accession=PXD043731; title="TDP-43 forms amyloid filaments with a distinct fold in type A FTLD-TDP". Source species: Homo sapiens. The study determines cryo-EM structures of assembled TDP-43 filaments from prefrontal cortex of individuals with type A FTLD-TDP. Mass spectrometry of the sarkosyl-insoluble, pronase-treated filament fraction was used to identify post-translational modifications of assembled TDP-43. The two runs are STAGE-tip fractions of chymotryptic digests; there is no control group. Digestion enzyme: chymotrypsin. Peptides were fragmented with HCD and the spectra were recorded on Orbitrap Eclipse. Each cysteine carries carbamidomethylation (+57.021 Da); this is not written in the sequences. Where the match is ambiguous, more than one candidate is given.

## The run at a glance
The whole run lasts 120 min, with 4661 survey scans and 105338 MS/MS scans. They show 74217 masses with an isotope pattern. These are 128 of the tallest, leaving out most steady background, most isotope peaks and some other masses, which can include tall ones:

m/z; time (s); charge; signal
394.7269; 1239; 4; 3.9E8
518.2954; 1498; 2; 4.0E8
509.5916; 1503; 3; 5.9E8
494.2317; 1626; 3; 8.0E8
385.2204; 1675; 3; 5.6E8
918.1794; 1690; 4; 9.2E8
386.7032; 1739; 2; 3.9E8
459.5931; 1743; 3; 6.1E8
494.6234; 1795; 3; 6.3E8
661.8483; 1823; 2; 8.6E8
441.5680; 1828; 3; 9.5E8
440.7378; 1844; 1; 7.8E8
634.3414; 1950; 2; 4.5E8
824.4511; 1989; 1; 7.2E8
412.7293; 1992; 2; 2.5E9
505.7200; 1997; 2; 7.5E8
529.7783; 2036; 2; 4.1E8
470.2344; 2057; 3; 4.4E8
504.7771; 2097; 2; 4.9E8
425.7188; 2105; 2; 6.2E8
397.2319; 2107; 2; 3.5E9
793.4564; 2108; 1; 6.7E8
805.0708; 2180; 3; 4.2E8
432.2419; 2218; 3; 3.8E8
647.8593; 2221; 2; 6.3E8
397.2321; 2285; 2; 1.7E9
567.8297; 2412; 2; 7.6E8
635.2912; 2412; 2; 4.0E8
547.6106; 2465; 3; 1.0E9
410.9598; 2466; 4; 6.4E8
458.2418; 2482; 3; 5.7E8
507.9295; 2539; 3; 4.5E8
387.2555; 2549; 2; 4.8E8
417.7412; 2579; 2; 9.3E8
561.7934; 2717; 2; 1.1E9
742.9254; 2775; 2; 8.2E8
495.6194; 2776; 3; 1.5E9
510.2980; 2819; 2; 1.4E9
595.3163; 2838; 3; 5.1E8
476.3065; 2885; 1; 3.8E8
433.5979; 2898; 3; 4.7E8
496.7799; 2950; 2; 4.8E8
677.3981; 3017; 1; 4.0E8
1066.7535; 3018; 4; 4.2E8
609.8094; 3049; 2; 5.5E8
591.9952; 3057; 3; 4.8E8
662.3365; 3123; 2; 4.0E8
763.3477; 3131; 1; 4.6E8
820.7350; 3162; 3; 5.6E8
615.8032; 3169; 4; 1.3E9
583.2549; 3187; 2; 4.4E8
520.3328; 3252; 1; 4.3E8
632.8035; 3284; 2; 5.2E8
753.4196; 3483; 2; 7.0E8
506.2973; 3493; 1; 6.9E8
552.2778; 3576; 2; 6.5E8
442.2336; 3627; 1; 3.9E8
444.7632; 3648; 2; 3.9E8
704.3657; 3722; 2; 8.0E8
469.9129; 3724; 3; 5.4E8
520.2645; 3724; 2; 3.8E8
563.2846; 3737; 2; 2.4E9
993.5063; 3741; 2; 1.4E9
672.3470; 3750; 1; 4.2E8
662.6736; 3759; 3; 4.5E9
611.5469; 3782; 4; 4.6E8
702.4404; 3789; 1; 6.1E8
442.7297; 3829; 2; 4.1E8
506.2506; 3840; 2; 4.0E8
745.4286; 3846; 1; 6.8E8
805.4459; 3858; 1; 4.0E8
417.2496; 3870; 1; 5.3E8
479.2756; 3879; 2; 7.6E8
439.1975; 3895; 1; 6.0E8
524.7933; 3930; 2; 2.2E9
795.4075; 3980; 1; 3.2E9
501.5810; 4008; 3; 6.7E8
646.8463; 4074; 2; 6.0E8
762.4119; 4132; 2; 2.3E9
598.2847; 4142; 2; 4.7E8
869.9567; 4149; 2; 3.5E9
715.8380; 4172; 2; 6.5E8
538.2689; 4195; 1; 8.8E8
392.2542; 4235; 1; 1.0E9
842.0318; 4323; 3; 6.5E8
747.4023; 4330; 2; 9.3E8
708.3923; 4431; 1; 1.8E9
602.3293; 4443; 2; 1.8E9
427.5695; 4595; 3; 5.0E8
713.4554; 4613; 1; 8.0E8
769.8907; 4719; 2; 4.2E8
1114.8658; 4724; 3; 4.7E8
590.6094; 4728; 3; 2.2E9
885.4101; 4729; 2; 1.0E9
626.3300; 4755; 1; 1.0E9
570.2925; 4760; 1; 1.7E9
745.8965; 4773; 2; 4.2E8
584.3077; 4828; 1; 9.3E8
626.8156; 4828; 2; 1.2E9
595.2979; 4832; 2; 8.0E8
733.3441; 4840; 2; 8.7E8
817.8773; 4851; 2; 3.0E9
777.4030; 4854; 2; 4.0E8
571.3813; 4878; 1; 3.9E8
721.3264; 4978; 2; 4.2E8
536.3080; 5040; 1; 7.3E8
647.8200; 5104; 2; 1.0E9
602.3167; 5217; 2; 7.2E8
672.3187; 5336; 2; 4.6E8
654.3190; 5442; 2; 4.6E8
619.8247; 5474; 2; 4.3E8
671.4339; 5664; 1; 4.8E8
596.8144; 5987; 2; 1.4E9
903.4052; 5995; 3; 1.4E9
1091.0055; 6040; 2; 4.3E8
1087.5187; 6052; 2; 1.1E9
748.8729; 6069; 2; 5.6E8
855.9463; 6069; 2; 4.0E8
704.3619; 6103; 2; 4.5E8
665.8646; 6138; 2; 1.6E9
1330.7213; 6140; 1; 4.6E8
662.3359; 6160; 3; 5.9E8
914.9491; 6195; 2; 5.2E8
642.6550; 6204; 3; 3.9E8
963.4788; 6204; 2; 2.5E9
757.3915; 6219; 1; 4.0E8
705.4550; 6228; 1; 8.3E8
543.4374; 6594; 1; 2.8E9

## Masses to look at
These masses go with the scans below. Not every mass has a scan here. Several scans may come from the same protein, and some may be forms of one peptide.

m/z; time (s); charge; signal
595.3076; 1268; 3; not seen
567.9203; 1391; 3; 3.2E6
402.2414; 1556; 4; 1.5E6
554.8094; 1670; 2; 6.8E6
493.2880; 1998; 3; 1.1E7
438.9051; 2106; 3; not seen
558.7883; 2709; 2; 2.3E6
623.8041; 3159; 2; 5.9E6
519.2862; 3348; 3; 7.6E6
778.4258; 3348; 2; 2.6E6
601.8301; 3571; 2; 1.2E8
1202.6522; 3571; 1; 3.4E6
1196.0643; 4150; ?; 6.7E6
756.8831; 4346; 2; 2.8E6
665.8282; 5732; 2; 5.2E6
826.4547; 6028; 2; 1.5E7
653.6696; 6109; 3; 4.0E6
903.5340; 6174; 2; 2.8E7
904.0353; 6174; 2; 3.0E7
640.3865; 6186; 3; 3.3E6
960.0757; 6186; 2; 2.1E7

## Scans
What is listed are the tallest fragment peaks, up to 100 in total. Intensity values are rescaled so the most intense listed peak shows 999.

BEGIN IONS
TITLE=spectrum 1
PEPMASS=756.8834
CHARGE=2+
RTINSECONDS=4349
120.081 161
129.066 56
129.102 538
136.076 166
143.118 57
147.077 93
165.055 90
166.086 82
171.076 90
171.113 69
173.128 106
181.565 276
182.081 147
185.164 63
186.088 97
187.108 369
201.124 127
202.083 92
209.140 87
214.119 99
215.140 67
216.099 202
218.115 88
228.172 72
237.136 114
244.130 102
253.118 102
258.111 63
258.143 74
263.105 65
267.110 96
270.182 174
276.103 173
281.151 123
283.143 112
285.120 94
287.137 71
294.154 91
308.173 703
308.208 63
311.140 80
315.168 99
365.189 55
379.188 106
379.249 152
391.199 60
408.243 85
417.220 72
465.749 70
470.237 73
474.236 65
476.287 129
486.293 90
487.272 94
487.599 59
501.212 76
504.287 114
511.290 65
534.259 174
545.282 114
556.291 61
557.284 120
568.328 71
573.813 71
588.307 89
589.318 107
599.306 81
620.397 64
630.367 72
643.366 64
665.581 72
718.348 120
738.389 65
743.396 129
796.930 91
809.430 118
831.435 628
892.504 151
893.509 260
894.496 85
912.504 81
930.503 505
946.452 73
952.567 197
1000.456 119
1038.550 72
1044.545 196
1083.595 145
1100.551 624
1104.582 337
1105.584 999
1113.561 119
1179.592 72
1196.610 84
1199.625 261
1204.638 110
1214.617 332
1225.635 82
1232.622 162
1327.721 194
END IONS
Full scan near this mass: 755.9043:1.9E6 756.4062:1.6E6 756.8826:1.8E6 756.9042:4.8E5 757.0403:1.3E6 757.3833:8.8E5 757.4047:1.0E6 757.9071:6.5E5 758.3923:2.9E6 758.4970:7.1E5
Annotated peaks:
* 182.08 = y1
* 281.15 = y2
* 258.14 = b2
* 534.26 = b4
* 718.35 = b6
* 831.44 = b7
* 930.50 = b8
* 465.75 = b8²⁺
* 1044.55 = b9
* 1232.62 = b11
* 912.50 = b8-H2O
* 1113.56 = b10-H2O
* 557.28 = b10-H2O²⁺
* 1214.62 = b11-H2O
* 511.29 = int PSLVN
* 120.08 = F immonium
* 136.08 = Y immonium
Candidate sequences: {"KEFEPSLVNSTVY": "99%"}

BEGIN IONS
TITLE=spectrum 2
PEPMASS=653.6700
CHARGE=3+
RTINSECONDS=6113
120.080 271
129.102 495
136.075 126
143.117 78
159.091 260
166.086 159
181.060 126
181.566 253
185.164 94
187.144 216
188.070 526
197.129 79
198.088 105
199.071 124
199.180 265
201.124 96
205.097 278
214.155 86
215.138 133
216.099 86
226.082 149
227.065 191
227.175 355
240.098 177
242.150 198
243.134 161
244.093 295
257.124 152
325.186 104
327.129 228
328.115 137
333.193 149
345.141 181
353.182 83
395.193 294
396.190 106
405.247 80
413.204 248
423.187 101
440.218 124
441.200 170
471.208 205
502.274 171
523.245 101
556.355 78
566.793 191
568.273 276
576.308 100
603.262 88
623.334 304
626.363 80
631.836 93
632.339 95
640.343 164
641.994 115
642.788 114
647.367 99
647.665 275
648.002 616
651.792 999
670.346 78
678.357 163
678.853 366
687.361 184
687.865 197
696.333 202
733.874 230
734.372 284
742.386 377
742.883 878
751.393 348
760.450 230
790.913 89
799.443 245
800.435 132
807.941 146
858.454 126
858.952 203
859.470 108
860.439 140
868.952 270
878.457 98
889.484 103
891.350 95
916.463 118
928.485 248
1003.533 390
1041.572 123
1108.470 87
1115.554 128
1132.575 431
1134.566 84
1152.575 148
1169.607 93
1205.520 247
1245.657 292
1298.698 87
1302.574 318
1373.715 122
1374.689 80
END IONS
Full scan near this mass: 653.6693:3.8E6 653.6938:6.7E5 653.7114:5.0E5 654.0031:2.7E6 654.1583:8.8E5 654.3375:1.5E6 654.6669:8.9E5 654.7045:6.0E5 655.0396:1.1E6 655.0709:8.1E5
Annotated peaks:
* 205.10 = y1
* 333.19 = y2
* 647.37 = y5
* 760.45 = y6
* 889.48 = y7
* 1003.53 = y8
* 502.27 = y8²⁺
* 1132.58 = y9
* 566.79 = y9²⁺
* 1245.66 = y10
* 623.33 = y10²⁺
* 1373.72 = y11
* 687.36 = y11²⁺
* 751.39 = y12²⁺
* 807.94 = y13²⁺
* 858.45 = y14²⁺
* 244.09 = b2
* 345.14 = b3
* 1115.55 = y9-NH3
* 678.36 = y11-H2O²⁺
* 678.85 = y11-NH3²⁺
* 742.39 = y12-H2O²⁺
* 742.88 = y12-NH3²⁺
* 226.08 = b2-H2O
* 227.07 = b2-NH3
* 327.13 = b3-H2O
* 328.12 = b3-NH3
* 440.22 = b4-H2O
* 441.20 = b4-NH3
* 568.27 = b5-H2O
* 696.33 = b6-H2O
* 868.95 = b15-H2O²⁺
* 216.10 = a2
* 647.67 = prec-H2O³⁺
* 648.00 = prec-NH3³⁺
* 187.14 = int TI-CO
* 197.13 = int TI-H2O
* 214.16 = int IQ-CO
* 215.14 = int TI
* 242.15 = int IQ
* 243.13 = int LE
* 257.12 = int QQ
* 159.09 = W immonium
* 687.87 = y11²⁺ iso1
* 858.95 = y14²⁺ iso1
Candidate sequences: {"QDTIQQLENELRGTKW": "99%"}

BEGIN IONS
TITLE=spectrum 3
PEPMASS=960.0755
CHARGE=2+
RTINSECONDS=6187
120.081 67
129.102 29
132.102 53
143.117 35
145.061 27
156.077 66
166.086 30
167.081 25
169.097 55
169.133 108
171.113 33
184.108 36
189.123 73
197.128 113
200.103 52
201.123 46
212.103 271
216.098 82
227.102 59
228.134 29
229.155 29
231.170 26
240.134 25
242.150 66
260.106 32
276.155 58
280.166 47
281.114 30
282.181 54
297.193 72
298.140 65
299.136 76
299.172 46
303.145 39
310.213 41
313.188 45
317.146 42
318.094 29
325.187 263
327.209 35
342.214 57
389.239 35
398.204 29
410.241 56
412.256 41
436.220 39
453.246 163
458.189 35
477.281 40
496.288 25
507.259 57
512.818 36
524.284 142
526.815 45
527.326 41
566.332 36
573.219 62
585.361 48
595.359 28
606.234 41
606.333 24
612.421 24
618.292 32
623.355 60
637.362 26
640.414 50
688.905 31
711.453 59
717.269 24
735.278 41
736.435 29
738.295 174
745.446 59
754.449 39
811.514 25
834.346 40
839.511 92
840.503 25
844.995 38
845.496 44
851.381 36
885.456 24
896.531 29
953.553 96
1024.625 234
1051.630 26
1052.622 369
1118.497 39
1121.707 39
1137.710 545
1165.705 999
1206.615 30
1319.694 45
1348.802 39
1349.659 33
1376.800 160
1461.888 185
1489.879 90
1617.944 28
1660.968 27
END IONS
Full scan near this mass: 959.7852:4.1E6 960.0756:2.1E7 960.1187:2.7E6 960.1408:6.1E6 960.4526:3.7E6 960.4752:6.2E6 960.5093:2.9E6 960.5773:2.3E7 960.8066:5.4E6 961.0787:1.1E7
Annotated peaks:
* 132.10 = y1
* 231.17 = y2
* 754.45 = y7
* 171.11 = b2
* 527.33 = b5
* 640.41 = b6
* 711.45 = b7
* 839.51 = b8
* 896.53 = b9
* 953.55 = b10
* 477.28 = b10²⁺
* 1052.62 = b11
* 526.82 = b11²⁺
* 1165.71 = b12
* 1376.80 = b14
* 688.91 = b14²⁺
* 1489.88 = b15
* 745.45 = b15²⁺
* 1617.94 = b16
* 845.00 = b17²⁺
* 412.26 = y4-H2O
* 736.44 = b15-H2O²⁺
* 143.12 = a2
* 612.42 = a6
* 811.51 = a8
* 1024.63 = a11
* 1137.71 = a12
* 1348.80 = a14
* 1461.89 = a15
* 299.17 = int QAV
* 310.21 = int VLP
* 313.19 = int IAQ
* 325.19 = int LPN
* 453.25 = int PNIQ
* 524.28 = int PNIQA
* 623.36 = int PNIQAV
* 845.50 = b17²⁺ iso1
Candidate sequences: {"LGRVTIAQGGVLPNIQAVL": "99%"}

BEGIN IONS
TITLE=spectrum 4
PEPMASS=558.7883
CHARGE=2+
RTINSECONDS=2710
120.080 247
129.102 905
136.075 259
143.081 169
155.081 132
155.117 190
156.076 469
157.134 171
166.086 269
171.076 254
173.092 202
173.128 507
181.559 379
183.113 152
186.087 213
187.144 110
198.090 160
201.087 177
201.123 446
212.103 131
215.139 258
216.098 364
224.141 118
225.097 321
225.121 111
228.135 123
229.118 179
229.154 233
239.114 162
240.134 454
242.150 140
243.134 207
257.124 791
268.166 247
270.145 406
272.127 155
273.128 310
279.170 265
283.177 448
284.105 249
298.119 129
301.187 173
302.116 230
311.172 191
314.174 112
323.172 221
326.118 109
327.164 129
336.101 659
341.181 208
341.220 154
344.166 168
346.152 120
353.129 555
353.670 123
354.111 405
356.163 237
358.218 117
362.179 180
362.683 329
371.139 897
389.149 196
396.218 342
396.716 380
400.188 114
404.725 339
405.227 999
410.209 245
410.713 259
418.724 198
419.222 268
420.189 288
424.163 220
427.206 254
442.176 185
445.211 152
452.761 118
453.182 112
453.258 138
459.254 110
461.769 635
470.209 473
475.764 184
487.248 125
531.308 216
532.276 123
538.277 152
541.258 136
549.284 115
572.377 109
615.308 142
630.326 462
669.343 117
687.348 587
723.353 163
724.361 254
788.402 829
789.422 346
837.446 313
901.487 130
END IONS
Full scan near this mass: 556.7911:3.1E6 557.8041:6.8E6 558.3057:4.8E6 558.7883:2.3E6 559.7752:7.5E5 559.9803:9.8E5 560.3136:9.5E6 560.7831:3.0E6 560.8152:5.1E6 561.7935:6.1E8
Annotated peaks:
* 156.08 = y1
* 257.12 = y2
* 420.19 = y3
* 630.33 = y5
* 687.35 = y6
* 788.40 = y7
* 901.49 = y8
* 216.10 = b3
* 487.25 = b6
* 239.11 = y2-H2O
* 669.34 = y6-H2O
* 198.09 = b3-H2O
* 311.17 = b4-H2O
* 459.25 = a6
* 136.08 = Y immonium
Candidate sequences: {"AGSITGPLYTH": "99%"}

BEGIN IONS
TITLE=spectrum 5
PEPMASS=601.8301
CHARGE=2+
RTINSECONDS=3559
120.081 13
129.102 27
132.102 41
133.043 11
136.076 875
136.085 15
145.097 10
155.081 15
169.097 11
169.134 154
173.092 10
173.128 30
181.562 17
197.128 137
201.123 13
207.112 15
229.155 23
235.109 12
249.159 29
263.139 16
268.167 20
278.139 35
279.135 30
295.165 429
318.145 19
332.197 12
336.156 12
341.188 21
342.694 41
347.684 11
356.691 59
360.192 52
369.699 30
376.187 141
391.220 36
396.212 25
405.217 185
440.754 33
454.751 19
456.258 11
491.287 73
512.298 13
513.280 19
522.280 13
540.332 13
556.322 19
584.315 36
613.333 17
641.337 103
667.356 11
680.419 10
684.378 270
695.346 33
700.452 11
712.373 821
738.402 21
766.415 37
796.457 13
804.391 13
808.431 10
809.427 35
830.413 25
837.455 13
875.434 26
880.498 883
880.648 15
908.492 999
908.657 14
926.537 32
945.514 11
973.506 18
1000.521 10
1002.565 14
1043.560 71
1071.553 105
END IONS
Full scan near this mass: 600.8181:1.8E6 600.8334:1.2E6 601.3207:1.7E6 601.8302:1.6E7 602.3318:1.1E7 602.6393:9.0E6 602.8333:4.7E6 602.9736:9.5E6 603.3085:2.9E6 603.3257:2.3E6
Annotated peaks:
* 132.10 = y1
* 295.17 = y2
* 491.29 = y4
* 1002.57 = y10
* 456.26 = b4
* 513.28 = b5
* 584.32 = b6
* 641.34 = b7
* 712.37 = b8
* 356.69 = b8²⁺
* 809.43 = b9
* 405.22 = b9²⁺
* 908.49 = b10
* 454.75 = b10²⁺
* 1071.55 = b11
* 695.35 = b8-NH3
* 347.68 = b8-H2O²⁺
* 396.21 = b9-H2O²⁺
* 173.09 = a2
* 556.32 = a6
* 684.38 = a8
* 880.50 = a10
* 1043.56 = a11
* 169.10 = int AP
* 169.13 = int PV-CO
* 197.13 = int PV
* 263.14 = int VY
* 268.17 = int APV
* 360.19 = int PVY
* 136.08 = Y immonium
Candidate sequences: {"AERVGAGAPVYL": "99%"}

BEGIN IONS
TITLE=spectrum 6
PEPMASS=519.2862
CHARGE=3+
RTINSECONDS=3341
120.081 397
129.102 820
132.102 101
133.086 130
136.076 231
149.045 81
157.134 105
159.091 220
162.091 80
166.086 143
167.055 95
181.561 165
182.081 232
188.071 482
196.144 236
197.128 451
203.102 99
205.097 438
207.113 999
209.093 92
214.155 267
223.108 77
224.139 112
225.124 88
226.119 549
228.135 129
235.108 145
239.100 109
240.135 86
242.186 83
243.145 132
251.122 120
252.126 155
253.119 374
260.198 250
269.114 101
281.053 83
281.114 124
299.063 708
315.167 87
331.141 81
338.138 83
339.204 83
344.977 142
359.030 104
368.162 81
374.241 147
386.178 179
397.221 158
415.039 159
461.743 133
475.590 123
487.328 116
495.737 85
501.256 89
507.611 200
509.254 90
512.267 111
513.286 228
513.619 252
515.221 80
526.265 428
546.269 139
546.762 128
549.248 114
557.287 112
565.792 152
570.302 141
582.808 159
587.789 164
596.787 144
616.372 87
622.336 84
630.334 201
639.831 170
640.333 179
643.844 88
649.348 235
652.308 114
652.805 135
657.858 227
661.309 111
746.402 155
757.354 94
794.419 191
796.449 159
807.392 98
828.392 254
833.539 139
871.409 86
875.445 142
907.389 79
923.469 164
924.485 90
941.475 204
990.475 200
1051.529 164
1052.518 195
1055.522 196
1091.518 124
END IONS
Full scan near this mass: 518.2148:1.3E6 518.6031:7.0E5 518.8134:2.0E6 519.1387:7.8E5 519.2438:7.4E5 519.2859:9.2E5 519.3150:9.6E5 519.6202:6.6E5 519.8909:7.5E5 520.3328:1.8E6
Annotated peaks:
* 132.10 = y1
* 260.20 = y2
* 374.24 = y3
* 487.33 = y4
* 616.37 = y5
* 565.79 = y9²⁺
* 622.34 = y10²⁺
* 657.86 = y11²⁺
* 242.19 = y2-H2O
* 557.29 = y9-NH3²⁺
* 649.35 = y11-NH3²⁺
* 224.14 = b2-H2O
* 225.12 = b2-NH3
* 794.42 = b7-NH3
* 397.22 = b7-H2O²⁺
* 923.47 = b8-NH3
* 461.74 = b8-H2O²⁺
* 1051.53 = b9-H2O
* 1052.52 = b9-NH3
* 526.27 = b9-H2O²⁺
* 582.81 = b10-H2O²⁺
* 639.83 = b11-H2O²⁺
* 214.16 = a2
* 513.29 = prec-H2O³⁺
* 513.62 = prec-NH3³⁺
* 386.18 = int RND
* 515.22 = int RNDE
* 640.33 = b11-H2O²⁺ iso1
Candidate sequences: {"QLAIRNDEELNKL": "99%"}

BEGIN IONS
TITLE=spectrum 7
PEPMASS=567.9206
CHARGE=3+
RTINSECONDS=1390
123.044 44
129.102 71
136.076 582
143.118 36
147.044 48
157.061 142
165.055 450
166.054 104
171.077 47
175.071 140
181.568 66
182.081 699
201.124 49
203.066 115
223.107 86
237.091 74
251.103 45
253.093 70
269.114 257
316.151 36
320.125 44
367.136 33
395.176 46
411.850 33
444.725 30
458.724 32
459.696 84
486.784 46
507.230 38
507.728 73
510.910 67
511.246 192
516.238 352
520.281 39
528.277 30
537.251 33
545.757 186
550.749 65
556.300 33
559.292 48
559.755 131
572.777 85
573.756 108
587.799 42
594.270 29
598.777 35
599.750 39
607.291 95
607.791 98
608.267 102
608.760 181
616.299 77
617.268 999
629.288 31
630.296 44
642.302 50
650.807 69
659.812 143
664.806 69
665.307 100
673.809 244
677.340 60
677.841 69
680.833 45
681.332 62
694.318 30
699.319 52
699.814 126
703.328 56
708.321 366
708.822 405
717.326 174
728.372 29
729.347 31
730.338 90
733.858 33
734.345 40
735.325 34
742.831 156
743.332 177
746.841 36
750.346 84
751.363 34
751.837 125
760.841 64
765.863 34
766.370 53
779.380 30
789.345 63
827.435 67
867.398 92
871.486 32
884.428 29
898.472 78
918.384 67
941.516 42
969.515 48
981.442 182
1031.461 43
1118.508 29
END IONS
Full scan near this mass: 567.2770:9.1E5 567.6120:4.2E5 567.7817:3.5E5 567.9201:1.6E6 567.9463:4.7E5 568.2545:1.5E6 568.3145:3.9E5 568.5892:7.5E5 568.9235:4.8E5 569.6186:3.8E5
Annotated peaks:
* 182.08 = y1
* 269.11 = y2
* 629.29 = y10²⁺
* 750.35 = y12²⁺
* 203.07 = b2
* 316.15 = b3
* 730.34 = b6
* 867.40 = b7
* 981.44 = b8
* 1118.51 = b9
* 559.76 = b9²⁺
* 617.27 = b10²⁺
* 673.81 = b11²⁺
* 717.33 = b12²⁺
* 760.84 = b13²⁺
* 251.10 = y2-H2O
* 550.75 = b9-H2O²⁺
* 608.27 = b10-H2O²⁺
* 608.76 = b10-NH3²⁺
* 664.81 = b11-H2O²⁺
* 708.32 = b12-H2O²⁺
* 751.84 = b13-H2O²⁺
* 175.07 = a2
* 201.12 = int LS
* 253.09 = int HD
* 367.14 = int NHD
* 528.28 = int IEER
* 537.25 = int ERHN
* 136.08 = Y immonium
* 665.31 = b11-H2O²⁺ iso1
* 708.82 = b12-H2O²⁺ iso1
Candidate sequences: {"SDIEERHNHDLSSY": "99%"}

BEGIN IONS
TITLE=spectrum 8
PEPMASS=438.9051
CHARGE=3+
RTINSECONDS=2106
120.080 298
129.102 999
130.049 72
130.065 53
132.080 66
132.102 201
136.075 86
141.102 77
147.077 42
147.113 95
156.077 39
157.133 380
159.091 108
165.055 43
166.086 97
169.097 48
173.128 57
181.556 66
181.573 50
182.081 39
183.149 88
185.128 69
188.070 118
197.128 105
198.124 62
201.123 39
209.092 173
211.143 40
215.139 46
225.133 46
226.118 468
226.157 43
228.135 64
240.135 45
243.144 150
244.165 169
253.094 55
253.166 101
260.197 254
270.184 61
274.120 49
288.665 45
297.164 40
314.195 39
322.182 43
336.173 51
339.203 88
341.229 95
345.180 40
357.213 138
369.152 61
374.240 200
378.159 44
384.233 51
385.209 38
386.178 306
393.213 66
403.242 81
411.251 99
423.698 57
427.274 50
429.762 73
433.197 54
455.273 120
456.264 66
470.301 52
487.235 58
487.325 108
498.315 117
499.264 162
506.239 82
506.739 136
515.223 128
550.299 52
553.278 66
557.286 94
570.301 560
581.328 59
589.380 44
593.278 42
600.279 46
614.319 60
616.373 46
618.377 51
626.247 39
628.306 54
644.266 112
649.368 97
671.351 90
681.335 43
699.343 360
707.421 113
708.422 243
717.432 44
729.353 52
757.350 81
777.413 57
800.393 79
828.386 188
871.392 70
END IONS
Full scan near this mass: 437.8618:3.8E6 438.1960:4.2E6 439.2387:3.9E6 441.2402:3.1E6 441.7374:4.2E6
Against scan 6, the neutral mass is about 241.14 Da lighter. Shared peaks include scan 6's y1, y2, y3, y4 and y5.
Annotated peaks:
* 132.10 = y1
* 260.20 = y2
* 374.24 = y3
* 487.33 = y4
* 244.17 = y4²⁺
* 616.37 = y5
* 185.13 = b2
* 341.23 = b3
* 455.27 = b4
* 570.30 = b5
* 699.34 = b6
* 828.39 = b7
* 357.21 = y3-NH3
* 470.30 = y4-NH3
* 557.29 = y9-NH3²⁺
* 553.28 = b5-NH3
* 681.34 = b6-H2O
* 157.13 = a2
* 671.35 = a6
* 800.39 = a7
* 384.23 = int IRN
* 386.18 = int RND
* 499.26 = int IRND
* 515.22 = int RNDE
Candidate sequences: {"AIRNDEELNKL": "99%"}

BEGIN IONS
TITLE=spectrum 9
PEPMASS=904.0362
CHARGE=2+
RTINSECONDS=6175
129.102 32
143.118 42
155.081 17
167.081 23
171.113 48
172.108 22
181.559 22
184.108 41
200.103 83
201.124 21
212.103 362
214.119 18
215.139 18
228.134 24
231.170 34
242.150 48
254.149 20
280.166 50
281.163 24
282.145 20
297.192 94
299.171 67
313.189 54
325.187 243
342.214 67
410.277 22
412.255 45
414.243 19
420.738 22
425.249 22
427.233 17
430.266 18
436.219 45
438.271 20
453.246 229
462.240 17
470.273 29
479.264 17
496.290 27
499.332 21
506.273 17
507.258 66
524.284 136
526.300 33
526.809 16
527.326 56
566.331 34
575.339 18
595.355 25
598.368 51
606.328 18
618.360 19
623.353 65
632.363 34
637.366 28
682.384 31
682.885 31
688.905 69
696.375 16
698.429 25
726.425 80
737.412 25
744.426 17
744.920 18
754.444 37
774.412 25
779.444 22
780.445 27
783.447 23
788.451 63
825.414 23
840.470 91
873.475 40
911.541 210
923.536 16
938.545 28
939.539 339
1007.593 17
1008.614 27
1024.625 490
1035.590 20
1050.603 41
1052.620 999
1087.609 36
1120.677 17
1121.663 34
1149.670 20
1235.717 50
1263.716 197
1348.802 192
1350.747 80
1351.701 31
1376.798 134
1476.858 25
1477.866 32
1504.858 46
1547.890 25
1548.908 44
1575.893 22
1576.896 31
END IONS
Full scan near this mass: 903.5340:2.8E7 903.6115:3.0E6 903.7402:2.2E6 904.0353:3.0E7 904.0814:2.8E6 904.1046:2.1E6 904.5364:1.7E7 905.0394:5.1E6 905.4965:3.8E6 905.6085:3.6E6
Annotated peaks:
* 231.17 = y2
* 430.27 = y4
* 754.44 = y7
* 414.24 = b4
* 527.33 = b5
* 598.37 = b6
* 726.43 = b7
* 783.45 = b8
* 840.47 = b9
* 420.74 = b9²⁺
* 939.54 = b10
* 470.27 = b10²⁺
* 1052.62 = b11
* 526.81 = b11²⁺
* 1149.67 = b12
* 575.34 = b12²⁺
* 1263.72 = b13
* 632.36 = b13²⁺
* 1376.80 = b14
* 688.91 = b14²⁺
* 1504.86 = b15
* 1575.89 = b16
* 788.45 = b16²⁺
* 412.26 = y4-H2O
* 737.41 = y7-NH3
* 1035.59 = b11-NH3
* 566.33 = b12-H2O²⁺
* 623.35 = b13-H2O²⁺
* 744.43 = b15-NH3²⁺
* 779.44 = b16-H2O²⁺
* 499.33 = a5
* 698.43 = a7
* 911.54 = a10
* 1024.63 = a11
* 1235.72 = a13
* 1348.80 = a14
* 1476.86 = a15
* 143.12 = int AV-CO
* 171.11 = int AV
* 172.11 = int AQ-CO
* 184.11 = int PN-CO
* 200.10 = int AQ
* 201.12 = int VT
* 212.10 = int PN
* 214.12 = int GGV
* 215.14 = int TI
* 228.13 = int NI
* 242.15 = int IQ
* 299.17 = int QAV
* 313.19 = int IAQ
* 325.19 = int LPN
* 427.23 = int NIQA
* 438.27 = int LPNI
* 453.25 = int PNIQ
* 524.28 = int PNIQA
* 1477.87 = a15 iso1
* 1576.90 = b16 iso1
Candidate sequences: {"GRVTIAQGGVLPNIQAVL with an M+1 precursor": "99%"}

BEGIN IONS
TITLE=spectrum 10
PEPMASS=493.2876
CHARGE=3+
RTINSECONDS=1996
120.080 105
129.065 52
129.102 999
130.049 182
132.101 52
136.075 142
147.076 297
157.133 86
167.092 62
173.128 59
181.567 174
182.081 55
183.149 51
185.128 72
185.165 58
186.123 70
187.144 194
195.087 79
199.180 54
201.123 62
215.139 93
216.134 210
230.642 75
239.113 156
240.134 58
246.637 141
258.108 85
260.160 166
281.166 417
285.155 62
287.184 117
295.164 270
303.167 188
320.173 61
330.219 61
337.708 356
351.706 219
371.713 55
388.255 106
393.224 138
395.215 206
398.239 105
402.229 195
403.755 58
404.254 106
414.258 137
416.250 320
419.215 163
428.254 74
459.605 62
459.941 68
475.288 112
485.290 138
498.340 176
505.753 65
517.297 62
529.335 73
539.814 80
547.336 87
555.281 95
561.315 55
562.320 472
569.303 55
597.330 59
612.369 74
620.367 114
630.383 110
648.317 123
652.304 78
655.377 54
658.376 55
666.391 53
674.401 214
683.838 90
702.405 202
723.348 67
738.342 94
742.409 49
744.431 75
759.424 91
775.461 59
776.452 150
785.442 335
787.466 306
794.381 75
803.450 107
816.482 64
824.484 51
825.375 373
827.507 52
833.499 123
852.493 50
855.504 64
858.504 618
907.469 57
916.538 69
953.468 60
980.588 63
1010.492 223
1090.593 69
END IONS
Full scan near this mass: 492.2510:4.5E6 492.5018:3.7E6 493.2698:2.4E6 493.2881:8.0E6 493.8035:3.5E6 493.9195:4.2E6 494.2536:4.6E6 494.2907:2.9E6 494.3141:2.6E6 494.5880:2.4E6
Annotated peaks:
* 147.08 = y1
* 260.16 = y2
* 388.26 = y3
* 475.29 = y4
* 562.32 = y5
* 776.45 = y7
* 620.37 = y11²⁺
* 459.61 = y12³⁺
* 239.11 = b2
* 395.22 = b3
* 246.64 = b4²⁺
* 295.16 = b5²⁺
* 702.41 = b6
* 351.71 = b6²⁺
* 803.45 = b7
* 402.23 = b7²⁺
* 916.54 = b8
* 1090.59 = b10
* 666.39 = b12²⁺
* 129.07 = y1-H2O
* 130.05 = y1-NH3
* 658.38 = y6-NH3
* 759.42 = y7-NH3
* 485.29 = y9-NH3²⁺
* 785.44 = b7-H2O
* 393.22 = b7-H2O²⁺
* 775.46 = a7
* 285.16 = int SSK-H2O
* 303.17 = int SSK
* 416.25 = int ISSK
* 459.94 = y12³⁺ iso1
Candidate sequences: {"THRPPITISSKIQ": "99%"}

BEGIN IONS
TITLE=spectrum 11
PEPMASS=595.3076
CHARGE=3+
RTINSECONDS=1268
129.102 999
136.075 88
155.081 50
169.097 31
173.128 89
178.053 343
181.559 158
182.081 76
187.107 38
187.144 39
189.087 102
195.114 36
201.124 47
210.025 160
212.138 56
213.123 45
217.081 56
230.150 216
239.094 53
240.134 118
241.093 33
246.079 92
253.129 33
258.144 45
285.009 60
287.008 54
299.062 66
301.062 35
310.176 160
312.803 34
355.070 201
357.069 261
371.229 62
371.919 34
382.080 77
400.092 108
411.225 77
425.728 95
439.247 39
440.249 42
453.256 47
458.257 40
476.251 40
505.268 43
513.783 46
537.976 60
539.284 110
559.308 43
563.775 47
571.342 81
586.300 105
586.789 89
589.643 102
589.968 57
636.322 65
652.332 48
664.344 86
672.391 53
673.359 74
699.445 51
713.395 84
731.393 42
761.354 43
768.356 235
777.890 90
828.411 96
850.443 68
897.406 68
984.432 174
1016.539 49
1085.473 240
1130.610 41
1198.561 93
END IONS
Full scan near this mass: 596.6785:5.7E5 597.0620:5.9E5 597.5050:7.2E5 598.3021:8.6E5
Annotated peaks:
* 182.08 = y1
* 310.18 = y2
* 411.23 = y3
* 539.28 = y5
* 768.36 = y8
* 897.41 = y9
* 984.43 = y10
* 1085.47 = y11
* 1198.56 = y12
* 777.89 = y15²⁺
* 828.41 = y16²⁺
* 230.15 = b2
* 458.26 = b4
* 699.45 = b6
* 1130.61 = b11
* 212.14 = b2-H2O
* 213.12 = b2-NH3
* 440.25 = b4-H2O
* 589.64 = prec-NH3³⁺
* 371.23 = int EKI
* 136.08 = Y immonium
Candidate sequences: {"KTVEKITSEGGDGATKY": "99%"}

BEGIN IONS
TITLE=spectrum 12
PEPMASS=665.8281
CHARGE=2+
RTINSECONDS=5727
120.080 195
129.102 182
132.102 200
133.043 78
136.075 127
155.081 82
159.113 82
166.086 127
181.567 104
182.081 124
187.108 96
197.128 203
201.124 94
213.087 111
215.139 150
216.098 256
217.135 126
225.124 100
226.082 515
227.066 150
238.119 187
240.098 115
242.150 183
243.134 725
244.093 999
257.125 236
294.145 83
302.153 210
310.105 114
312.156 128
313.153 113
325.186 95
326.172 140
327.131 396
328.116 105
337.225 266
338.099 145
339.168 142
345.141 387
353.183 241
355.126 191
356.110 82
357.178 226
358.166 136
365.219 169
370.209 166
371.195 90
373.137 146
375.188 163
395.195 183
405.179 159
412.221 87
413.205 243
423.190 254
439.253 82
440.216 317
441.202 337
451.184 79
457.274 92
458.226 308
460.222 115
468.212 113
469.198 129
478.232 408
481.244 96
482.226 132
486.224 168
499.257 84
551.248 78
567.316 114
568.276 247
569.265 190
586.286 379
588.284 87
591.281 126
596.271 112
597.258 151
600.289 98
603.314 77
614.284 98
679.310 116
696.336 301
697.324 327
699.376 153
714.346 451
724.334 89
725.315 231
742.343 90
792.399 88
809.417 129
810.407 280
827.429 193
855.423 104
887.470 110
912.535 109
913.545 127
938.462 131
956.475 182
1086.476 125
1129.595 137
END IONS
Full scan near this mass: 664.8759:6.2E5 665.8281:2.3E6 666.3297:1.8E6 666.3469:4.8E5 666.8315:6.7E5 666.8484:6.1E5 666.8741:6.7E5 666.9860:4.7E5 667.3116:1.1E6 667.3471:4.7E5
Against scan 2, this peptide measures about 628.35 Da lighter. The peaks in common include that scan's b2 and b3. Moved by the same mass: that scan's y6 to 132.10 (y1 here), y8 to 375.19 (y3 here).
Annotated peaks:
* 132.10 = y1
* 375.19 = y3
* 244.09 = b2
* 345.14 = b3
* 458.23 = b4
* 586.29 = b5
* 714.35 = b6
* 827.43 = b7
* 956.48 = b8
* 243.13 = y2-H2O
* 357.18 = y3-H2O
* 358.17 = y3-NH3
* 486.22 = y4-H2O
* 600.29 = y5-NH3
* 855.42 = y7-H2O
* 226.08 = b2-H2O
* 227.07 = b2-NH3
* 327.13 = b3-H2O
* 328.12 = b3-NH3
* 440.22 = b4-H2O
* 441.20 = b4-NH3
* 568.28 = b5-H2O
* 569.27 = b5-NH3
* 696.34 = b6-H2O
* 697.32 = b6-NH3
* 809.42 = b7-H2O
* 810.41 = b7-NH3
* 938.46 = b8-H2O
* 216.10 = a2
* 197.13 = int TI-H2O
* 215.14 = int TI
* 242.15 = int IQ
* 257.13 = int QQ
* 353.18 = int QLE-H2O
* 355.13 = int ENE-H2O
* 370.21 = int IQQ
* 371.20 = int QLE
* 373.14 = int ENE
* 499.26 = int QQLE
Candidate sequences: {"QDTIQQLENEL": "99%"}

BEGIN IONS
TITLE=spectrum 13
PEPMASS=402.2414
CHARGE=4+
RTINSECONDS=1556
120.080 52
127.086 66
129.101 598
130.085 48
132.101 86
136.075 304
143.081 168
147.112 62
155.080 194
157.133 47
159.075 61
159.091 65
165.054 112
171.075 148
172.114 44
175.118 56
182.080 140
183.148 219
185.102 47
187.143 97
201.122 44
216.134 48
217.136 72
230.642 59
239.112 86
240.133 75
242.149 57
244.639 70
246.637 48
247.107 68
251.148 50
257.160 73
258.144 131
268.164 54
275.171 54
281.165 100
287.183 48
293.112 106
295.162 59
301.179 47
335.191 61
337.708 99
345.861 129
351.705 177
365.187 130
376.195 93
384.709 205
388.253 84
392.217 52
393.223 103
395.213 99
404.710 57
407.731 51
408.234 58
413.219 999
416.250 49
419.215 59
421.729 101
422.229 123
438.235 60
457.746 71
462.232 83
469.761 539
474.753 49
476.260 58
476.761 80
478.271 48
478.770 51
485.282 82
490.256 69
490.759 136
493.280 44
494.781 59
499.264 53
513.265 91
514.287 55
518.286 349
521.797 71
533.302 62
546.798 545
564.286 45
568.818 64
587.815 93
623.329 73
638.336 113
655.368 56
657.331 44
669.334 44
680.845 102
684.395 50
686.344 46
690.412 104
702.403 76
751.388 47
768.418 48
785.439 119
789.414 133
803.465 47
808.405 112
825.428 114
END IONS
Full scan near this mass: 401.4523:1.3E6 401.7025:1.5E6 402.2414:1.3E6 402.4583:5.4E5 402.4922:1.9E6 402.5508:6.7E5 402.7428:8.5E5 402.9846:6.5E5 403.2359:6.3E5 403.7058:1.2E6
Against scan 10, this peptide measures about 128.10 Da heavier. The peaks in common include that scan's b2, b3, b4²⁺, b5²⁺, b6 and b6²⁺. Moved by the same mass: that scan's y1 to 275.17 (y2 here), y2 to 388.25 (y3 here), y5 to 690.41 (y6 here).
Annotated peaks:
* 147.11 = y1
* 275.17 = y2
* 388.25 = y3
* 690.41 = y6
* 239.11 = b2
* 395.21 = b3
* 246.64 = b4²⁺
* 295.16 = b5²⁺
* 702.40 = b6
* 351.71 = b6²⁺
* 335.19 = b9³⁺
* 129.10 = y1-H2O
* 130.09 = y1-NH3
* 257.16 = y2-H2O
* 258.14 = y2-NH3
* 684.40 = b6-H2O
* 785.44 = b7-H2O
* 393.22 = b7-H2O²⁺
* 493.28 = b9-H2O²⁺
Candidate sequences: {"THRPPITISSKIQK": "90%"}

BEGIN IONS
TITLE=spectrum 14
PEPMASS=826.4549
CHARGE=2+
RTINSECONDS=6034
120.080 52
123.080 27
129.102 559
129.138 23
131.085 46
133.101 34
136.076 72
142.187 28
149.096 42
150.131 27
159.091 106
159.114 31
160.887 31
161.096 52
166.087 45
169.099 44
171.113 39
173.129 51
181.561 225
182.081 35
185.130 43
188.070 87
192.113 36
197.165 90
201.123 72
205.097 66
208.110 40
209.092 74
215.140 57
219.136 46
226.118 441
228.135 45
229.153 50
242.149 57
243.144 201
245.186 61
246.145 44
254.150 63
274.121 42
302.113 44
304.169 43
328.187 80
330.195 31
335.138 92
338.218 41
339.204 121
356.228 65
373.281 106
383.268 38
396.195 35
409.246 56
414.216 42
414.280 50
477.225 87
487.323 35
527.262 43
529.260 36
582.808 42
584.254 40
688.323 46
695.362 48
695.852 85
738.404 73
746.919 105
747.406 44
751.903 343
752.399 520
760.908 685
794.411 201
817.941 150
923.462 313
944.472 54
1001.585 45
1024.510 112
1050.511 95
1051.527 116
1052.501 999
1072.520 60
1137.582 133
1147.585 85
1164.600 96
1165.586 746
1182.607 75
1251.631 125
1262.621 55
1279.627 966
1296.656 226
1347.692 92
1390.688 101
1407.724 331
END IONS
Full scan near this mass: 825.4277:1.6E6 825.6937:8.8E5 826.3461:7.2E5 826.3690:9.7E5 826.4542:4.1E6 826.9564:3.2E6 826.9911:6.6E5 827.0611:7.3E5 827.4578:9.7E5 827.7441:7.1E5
Annotated peaks:
* 245.19 = y2
* 373.28 = y3
* 487.32 = y4
* 409.25 = b4
* 794.41 = b7
* 923.46 = b8
* 1052.50 = b9
* 1165.59 = b10
* 1279.63 = b11
* 1407.72 = b12
* 760.91 = b13²⁺
* 1147.59 = b10-H2O
* 1390.69 = b12-NH3
* 695.36 = b12-H2O²⁺
* 695.85 = b12-NH3²⁺
* 751.90 = b13-H2O²⁺
* 752.40 = b13-NH3²⁺
* 1024.51 = a9
* 1251.63 = a11
* 817.94 = prec-NH3²⁺
* 185.13 = int LA
* 228.14 = int LN
* 243.14 = int NK
* 356.23 = int LNK
Candidate sequences: {"[-17.0265]-QLAIRNDEELNKLL": "99%"}

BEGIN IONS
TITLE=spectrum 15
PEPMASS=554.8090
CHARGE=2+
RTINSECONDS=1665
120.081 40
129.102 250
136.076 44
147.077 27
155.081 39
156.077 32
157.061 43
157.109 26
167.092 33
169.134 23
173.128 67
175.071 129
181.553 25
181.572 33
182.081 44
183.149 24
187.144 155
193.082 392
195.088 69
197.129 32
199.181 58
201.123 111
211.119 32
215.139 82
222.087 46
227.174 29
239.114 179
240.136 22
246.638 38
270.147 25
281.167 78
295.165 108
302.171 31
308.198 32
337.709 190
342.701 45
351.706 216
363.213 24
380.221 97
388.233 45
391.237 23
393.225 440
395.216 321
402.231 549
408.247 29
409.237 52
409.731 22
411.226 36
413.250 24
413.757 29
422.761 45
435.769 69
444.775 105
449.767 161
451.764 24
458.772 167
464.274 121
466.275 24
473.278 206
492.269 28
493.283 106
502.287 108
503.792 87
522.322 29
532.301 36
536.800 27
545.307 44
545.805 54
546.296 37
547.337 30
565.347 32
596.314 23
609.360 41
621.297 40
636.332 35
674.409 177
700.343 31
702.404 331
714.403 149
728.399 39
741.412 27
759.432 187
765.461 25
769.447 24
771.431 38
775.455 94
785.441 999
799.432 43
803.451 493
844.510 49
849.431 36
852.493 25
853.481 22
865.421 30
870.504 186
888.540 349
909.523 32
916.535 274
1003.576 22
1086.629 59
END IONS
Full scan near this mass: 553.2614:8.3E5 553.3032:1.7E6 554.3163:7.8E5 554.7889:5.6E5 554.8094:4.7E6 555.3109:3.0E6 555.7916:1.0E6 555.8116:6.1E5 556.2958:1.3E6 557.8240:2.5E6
Compared with scan 10, this peptide measures about 369.24 Da lighter. Recurring here: scan 10's b2, b3, b5²⁺, b6, b6²⁺, b7, b7²⁺ and b8. Moved by the same mass: scan 10's y5 to 193.08 (y2 here).
Annotated peaks:
* 193.08 = y2
* 714.40 = y7
* 870.50 = y8
* 239.11 = b2
* 395.22 = b3
* 492.27 = b4
* 295.17 = b5²⁺
* 702.40 = b6
* 351.71 = b6²⁺
* 803.45 = b7
* 402.23 = b7²⁺
* 916.54 = b8
* 458.77 = b8²⁺
* 1003.58 = b9
* 502.29 = b9²⁺
* 175.07 = y2-H2O
* 852.49 = y8-H2O
* 853.48 = y8-NH3
* 342.70 = b6-H2O²⁺
* 785.44 = b7-H2O
* 393.23 = b7-H2O²⁺
* 449.77 = b8-H2O²⁺
* 493.28 = b9-H2O²⁺
* 211.12 = a2
* 464.27 = a4
* 674.41 = a6
* 775.46 = a7
* 888.54 = a8
* 545.81 = prec-H2O²⁺
* 546.30 = prec-NH3²⁺
* 173.13 = int IS-CO
* 187.14 = int IT-CO
* 197.13 = int IT-H2O
* 201.12 = int IS
* 215.14 = int IT
* 302.17 = int TIS
* 308.20 = int PPI
* 609.36 = int PPITIS
Candidate sequences: {"THRPPITISS": "99%"}

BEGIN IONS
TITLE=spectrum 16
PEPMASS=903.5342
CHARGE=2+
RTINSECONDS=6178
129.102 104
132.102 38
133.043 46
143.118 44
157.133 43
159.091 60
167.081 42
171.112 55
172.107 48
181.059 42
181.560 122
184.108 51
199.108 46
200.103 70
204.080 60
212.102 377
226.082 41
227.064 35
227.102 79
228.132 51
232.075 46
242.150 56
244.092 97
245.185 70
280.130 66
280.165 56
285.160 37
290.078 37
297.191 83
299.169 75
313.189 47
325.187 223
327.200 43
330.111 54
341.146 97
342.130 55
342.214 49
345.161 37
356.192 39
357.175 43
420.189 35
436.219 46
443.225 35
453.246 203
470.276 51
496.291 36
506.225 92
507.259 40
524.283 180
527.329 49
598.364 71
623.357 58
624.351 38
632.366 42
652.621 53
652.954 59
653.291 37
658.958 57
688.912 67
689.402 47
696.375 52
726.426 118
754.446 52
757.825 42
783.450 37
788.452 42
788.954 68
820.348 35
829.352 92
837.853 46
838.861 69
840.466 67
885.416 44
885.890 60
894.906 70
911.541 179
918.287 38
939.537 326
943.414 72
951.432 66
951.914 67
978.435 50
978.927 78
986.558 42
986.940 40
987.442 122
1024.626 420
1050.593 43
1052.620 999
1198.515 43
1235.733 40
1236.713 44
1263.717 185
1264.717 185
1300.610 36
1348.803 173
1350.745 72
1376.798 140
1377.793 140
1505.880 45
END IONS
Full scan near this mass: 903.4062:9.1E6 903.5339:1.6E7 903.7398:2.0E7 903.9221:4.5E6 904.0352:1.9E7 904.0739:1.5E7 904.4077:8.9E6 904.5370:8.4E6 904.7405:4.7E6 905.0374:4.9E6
Relative to scan 3, this peptide measures about 113.08 Da lighter. Shared peaks include scan 3's y1 and y7. Moved by the same mass: that scan's b6 to 527.33 (b5 here), b7 to 598.36 (b6 here), b8 to 726.43 (b7 here), b9 to 783.45 (b8 here), b10 to 840.47 (b9 here).
Annotated peaks:
* 132.10 = y1
* 754.45 = y7
* 527.33 = b5
* 598.36 = b6
* 726.43 = b7
* 783.45 = b8
* 840.47 = b9
* 939.54 = b10
* 470.28 = b10²⁺
* 1052.62 = b11
* 1263.72 = b13
* 632.37 = b13²⁺
* 1376.80 = b14
* 688.91 = b14²⁺
* 788.45 = b16²⁺
* 623.36 = b13-H2O²⁺
* 911.54 = a10
* 1024.63 = a11
* 1348.80 = a14
* 299.17 = int QAV
* 313.19 = int IAQ
* 325.19 = int LPN
* 356.19 = int NIQ
* 453.25 = int PNIQ
* 524.28 = int PNIQA
* 788.95 = b16²⁺ iso1
* 1264.72 = b13 iso1
* 1377.79 = b14 iso1
Candidate sequences: {"GRVTIAQGGVLPNIQAVL": "99%"}

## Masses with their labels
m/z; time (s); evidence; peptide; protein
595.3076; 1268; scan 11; KTVEKITSEGGDGATKY; NEFM
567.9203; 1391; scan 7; SDIEERHNHDLSSY; NEFM
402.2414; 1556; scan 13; THRPPITISSKIQK; NEFM
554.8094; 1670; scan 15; THRPPITISS; NEFM
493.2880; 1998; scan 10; THRPPITISSKIQ; NEFM
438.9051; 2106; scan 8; AIRNDEELNKL; H2AC6 (or a close relative)
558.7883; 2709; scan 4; AGSITGPLYTH; NEFM
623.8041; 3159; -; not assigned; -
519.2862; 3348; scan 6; QLAIRNDEELNKL; H2AC6 (or a close relative)
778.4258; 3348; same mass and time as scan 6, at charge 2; QLAIRNDEELNKL; H2AC6 (or a close relative)
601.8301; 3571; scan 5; AERVGAGAPVYL; H2AC6 (or a close relative)
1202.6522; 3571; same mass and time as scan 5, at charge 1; AERVGAGAPVYL; H2AC6 (or a close relative)
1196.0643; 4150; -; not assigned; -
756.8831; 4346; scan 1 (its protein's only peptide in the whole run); KEFEPSLVNSTVY; ATP13A1 (rests on one peptide)
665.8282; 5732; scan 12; QDTIQQLENEL; NEFM
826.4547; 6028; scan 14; [-17.0265]-QLAIRNDEELNKLL; H2AC6 (or a close relative)
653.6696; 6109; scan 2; QDTIQQLENELRGTKW; NEFM
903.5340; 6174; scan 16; GRVTIAQGGVLPNIQAVL; H2AC6 (or a close relative)
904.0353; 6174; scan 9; GRVTIAQGGVLPNIQAVL with an M+1 precursor; H2AC6 (or a close relative)
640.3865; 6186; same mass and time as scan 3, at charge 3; LGRVTIAQGGVLPNIQAVL; H2AC6 (or a close relative)
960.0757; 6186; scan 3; LGRVTIAQGGVLPNIQAVL; H2AC6 (or a close relative)

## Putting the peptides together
- Scans 2, 4, 7, 10, 11, 12, 13 and 15: 8 peptides of Neurofilament medium polypeptide (NEFM, P07197). These scans cover residues 346-375, 416-438 and 856-872 of its 916 residues.
- Scans 3, 5, 6, 8, 9, 14 and 16: 6 peptides of Histone H2A type 1-C (H2AC6, Q93077). These scans cover residues 41-52 and 85-116 of its 130 residues. Each could also come from a close relative.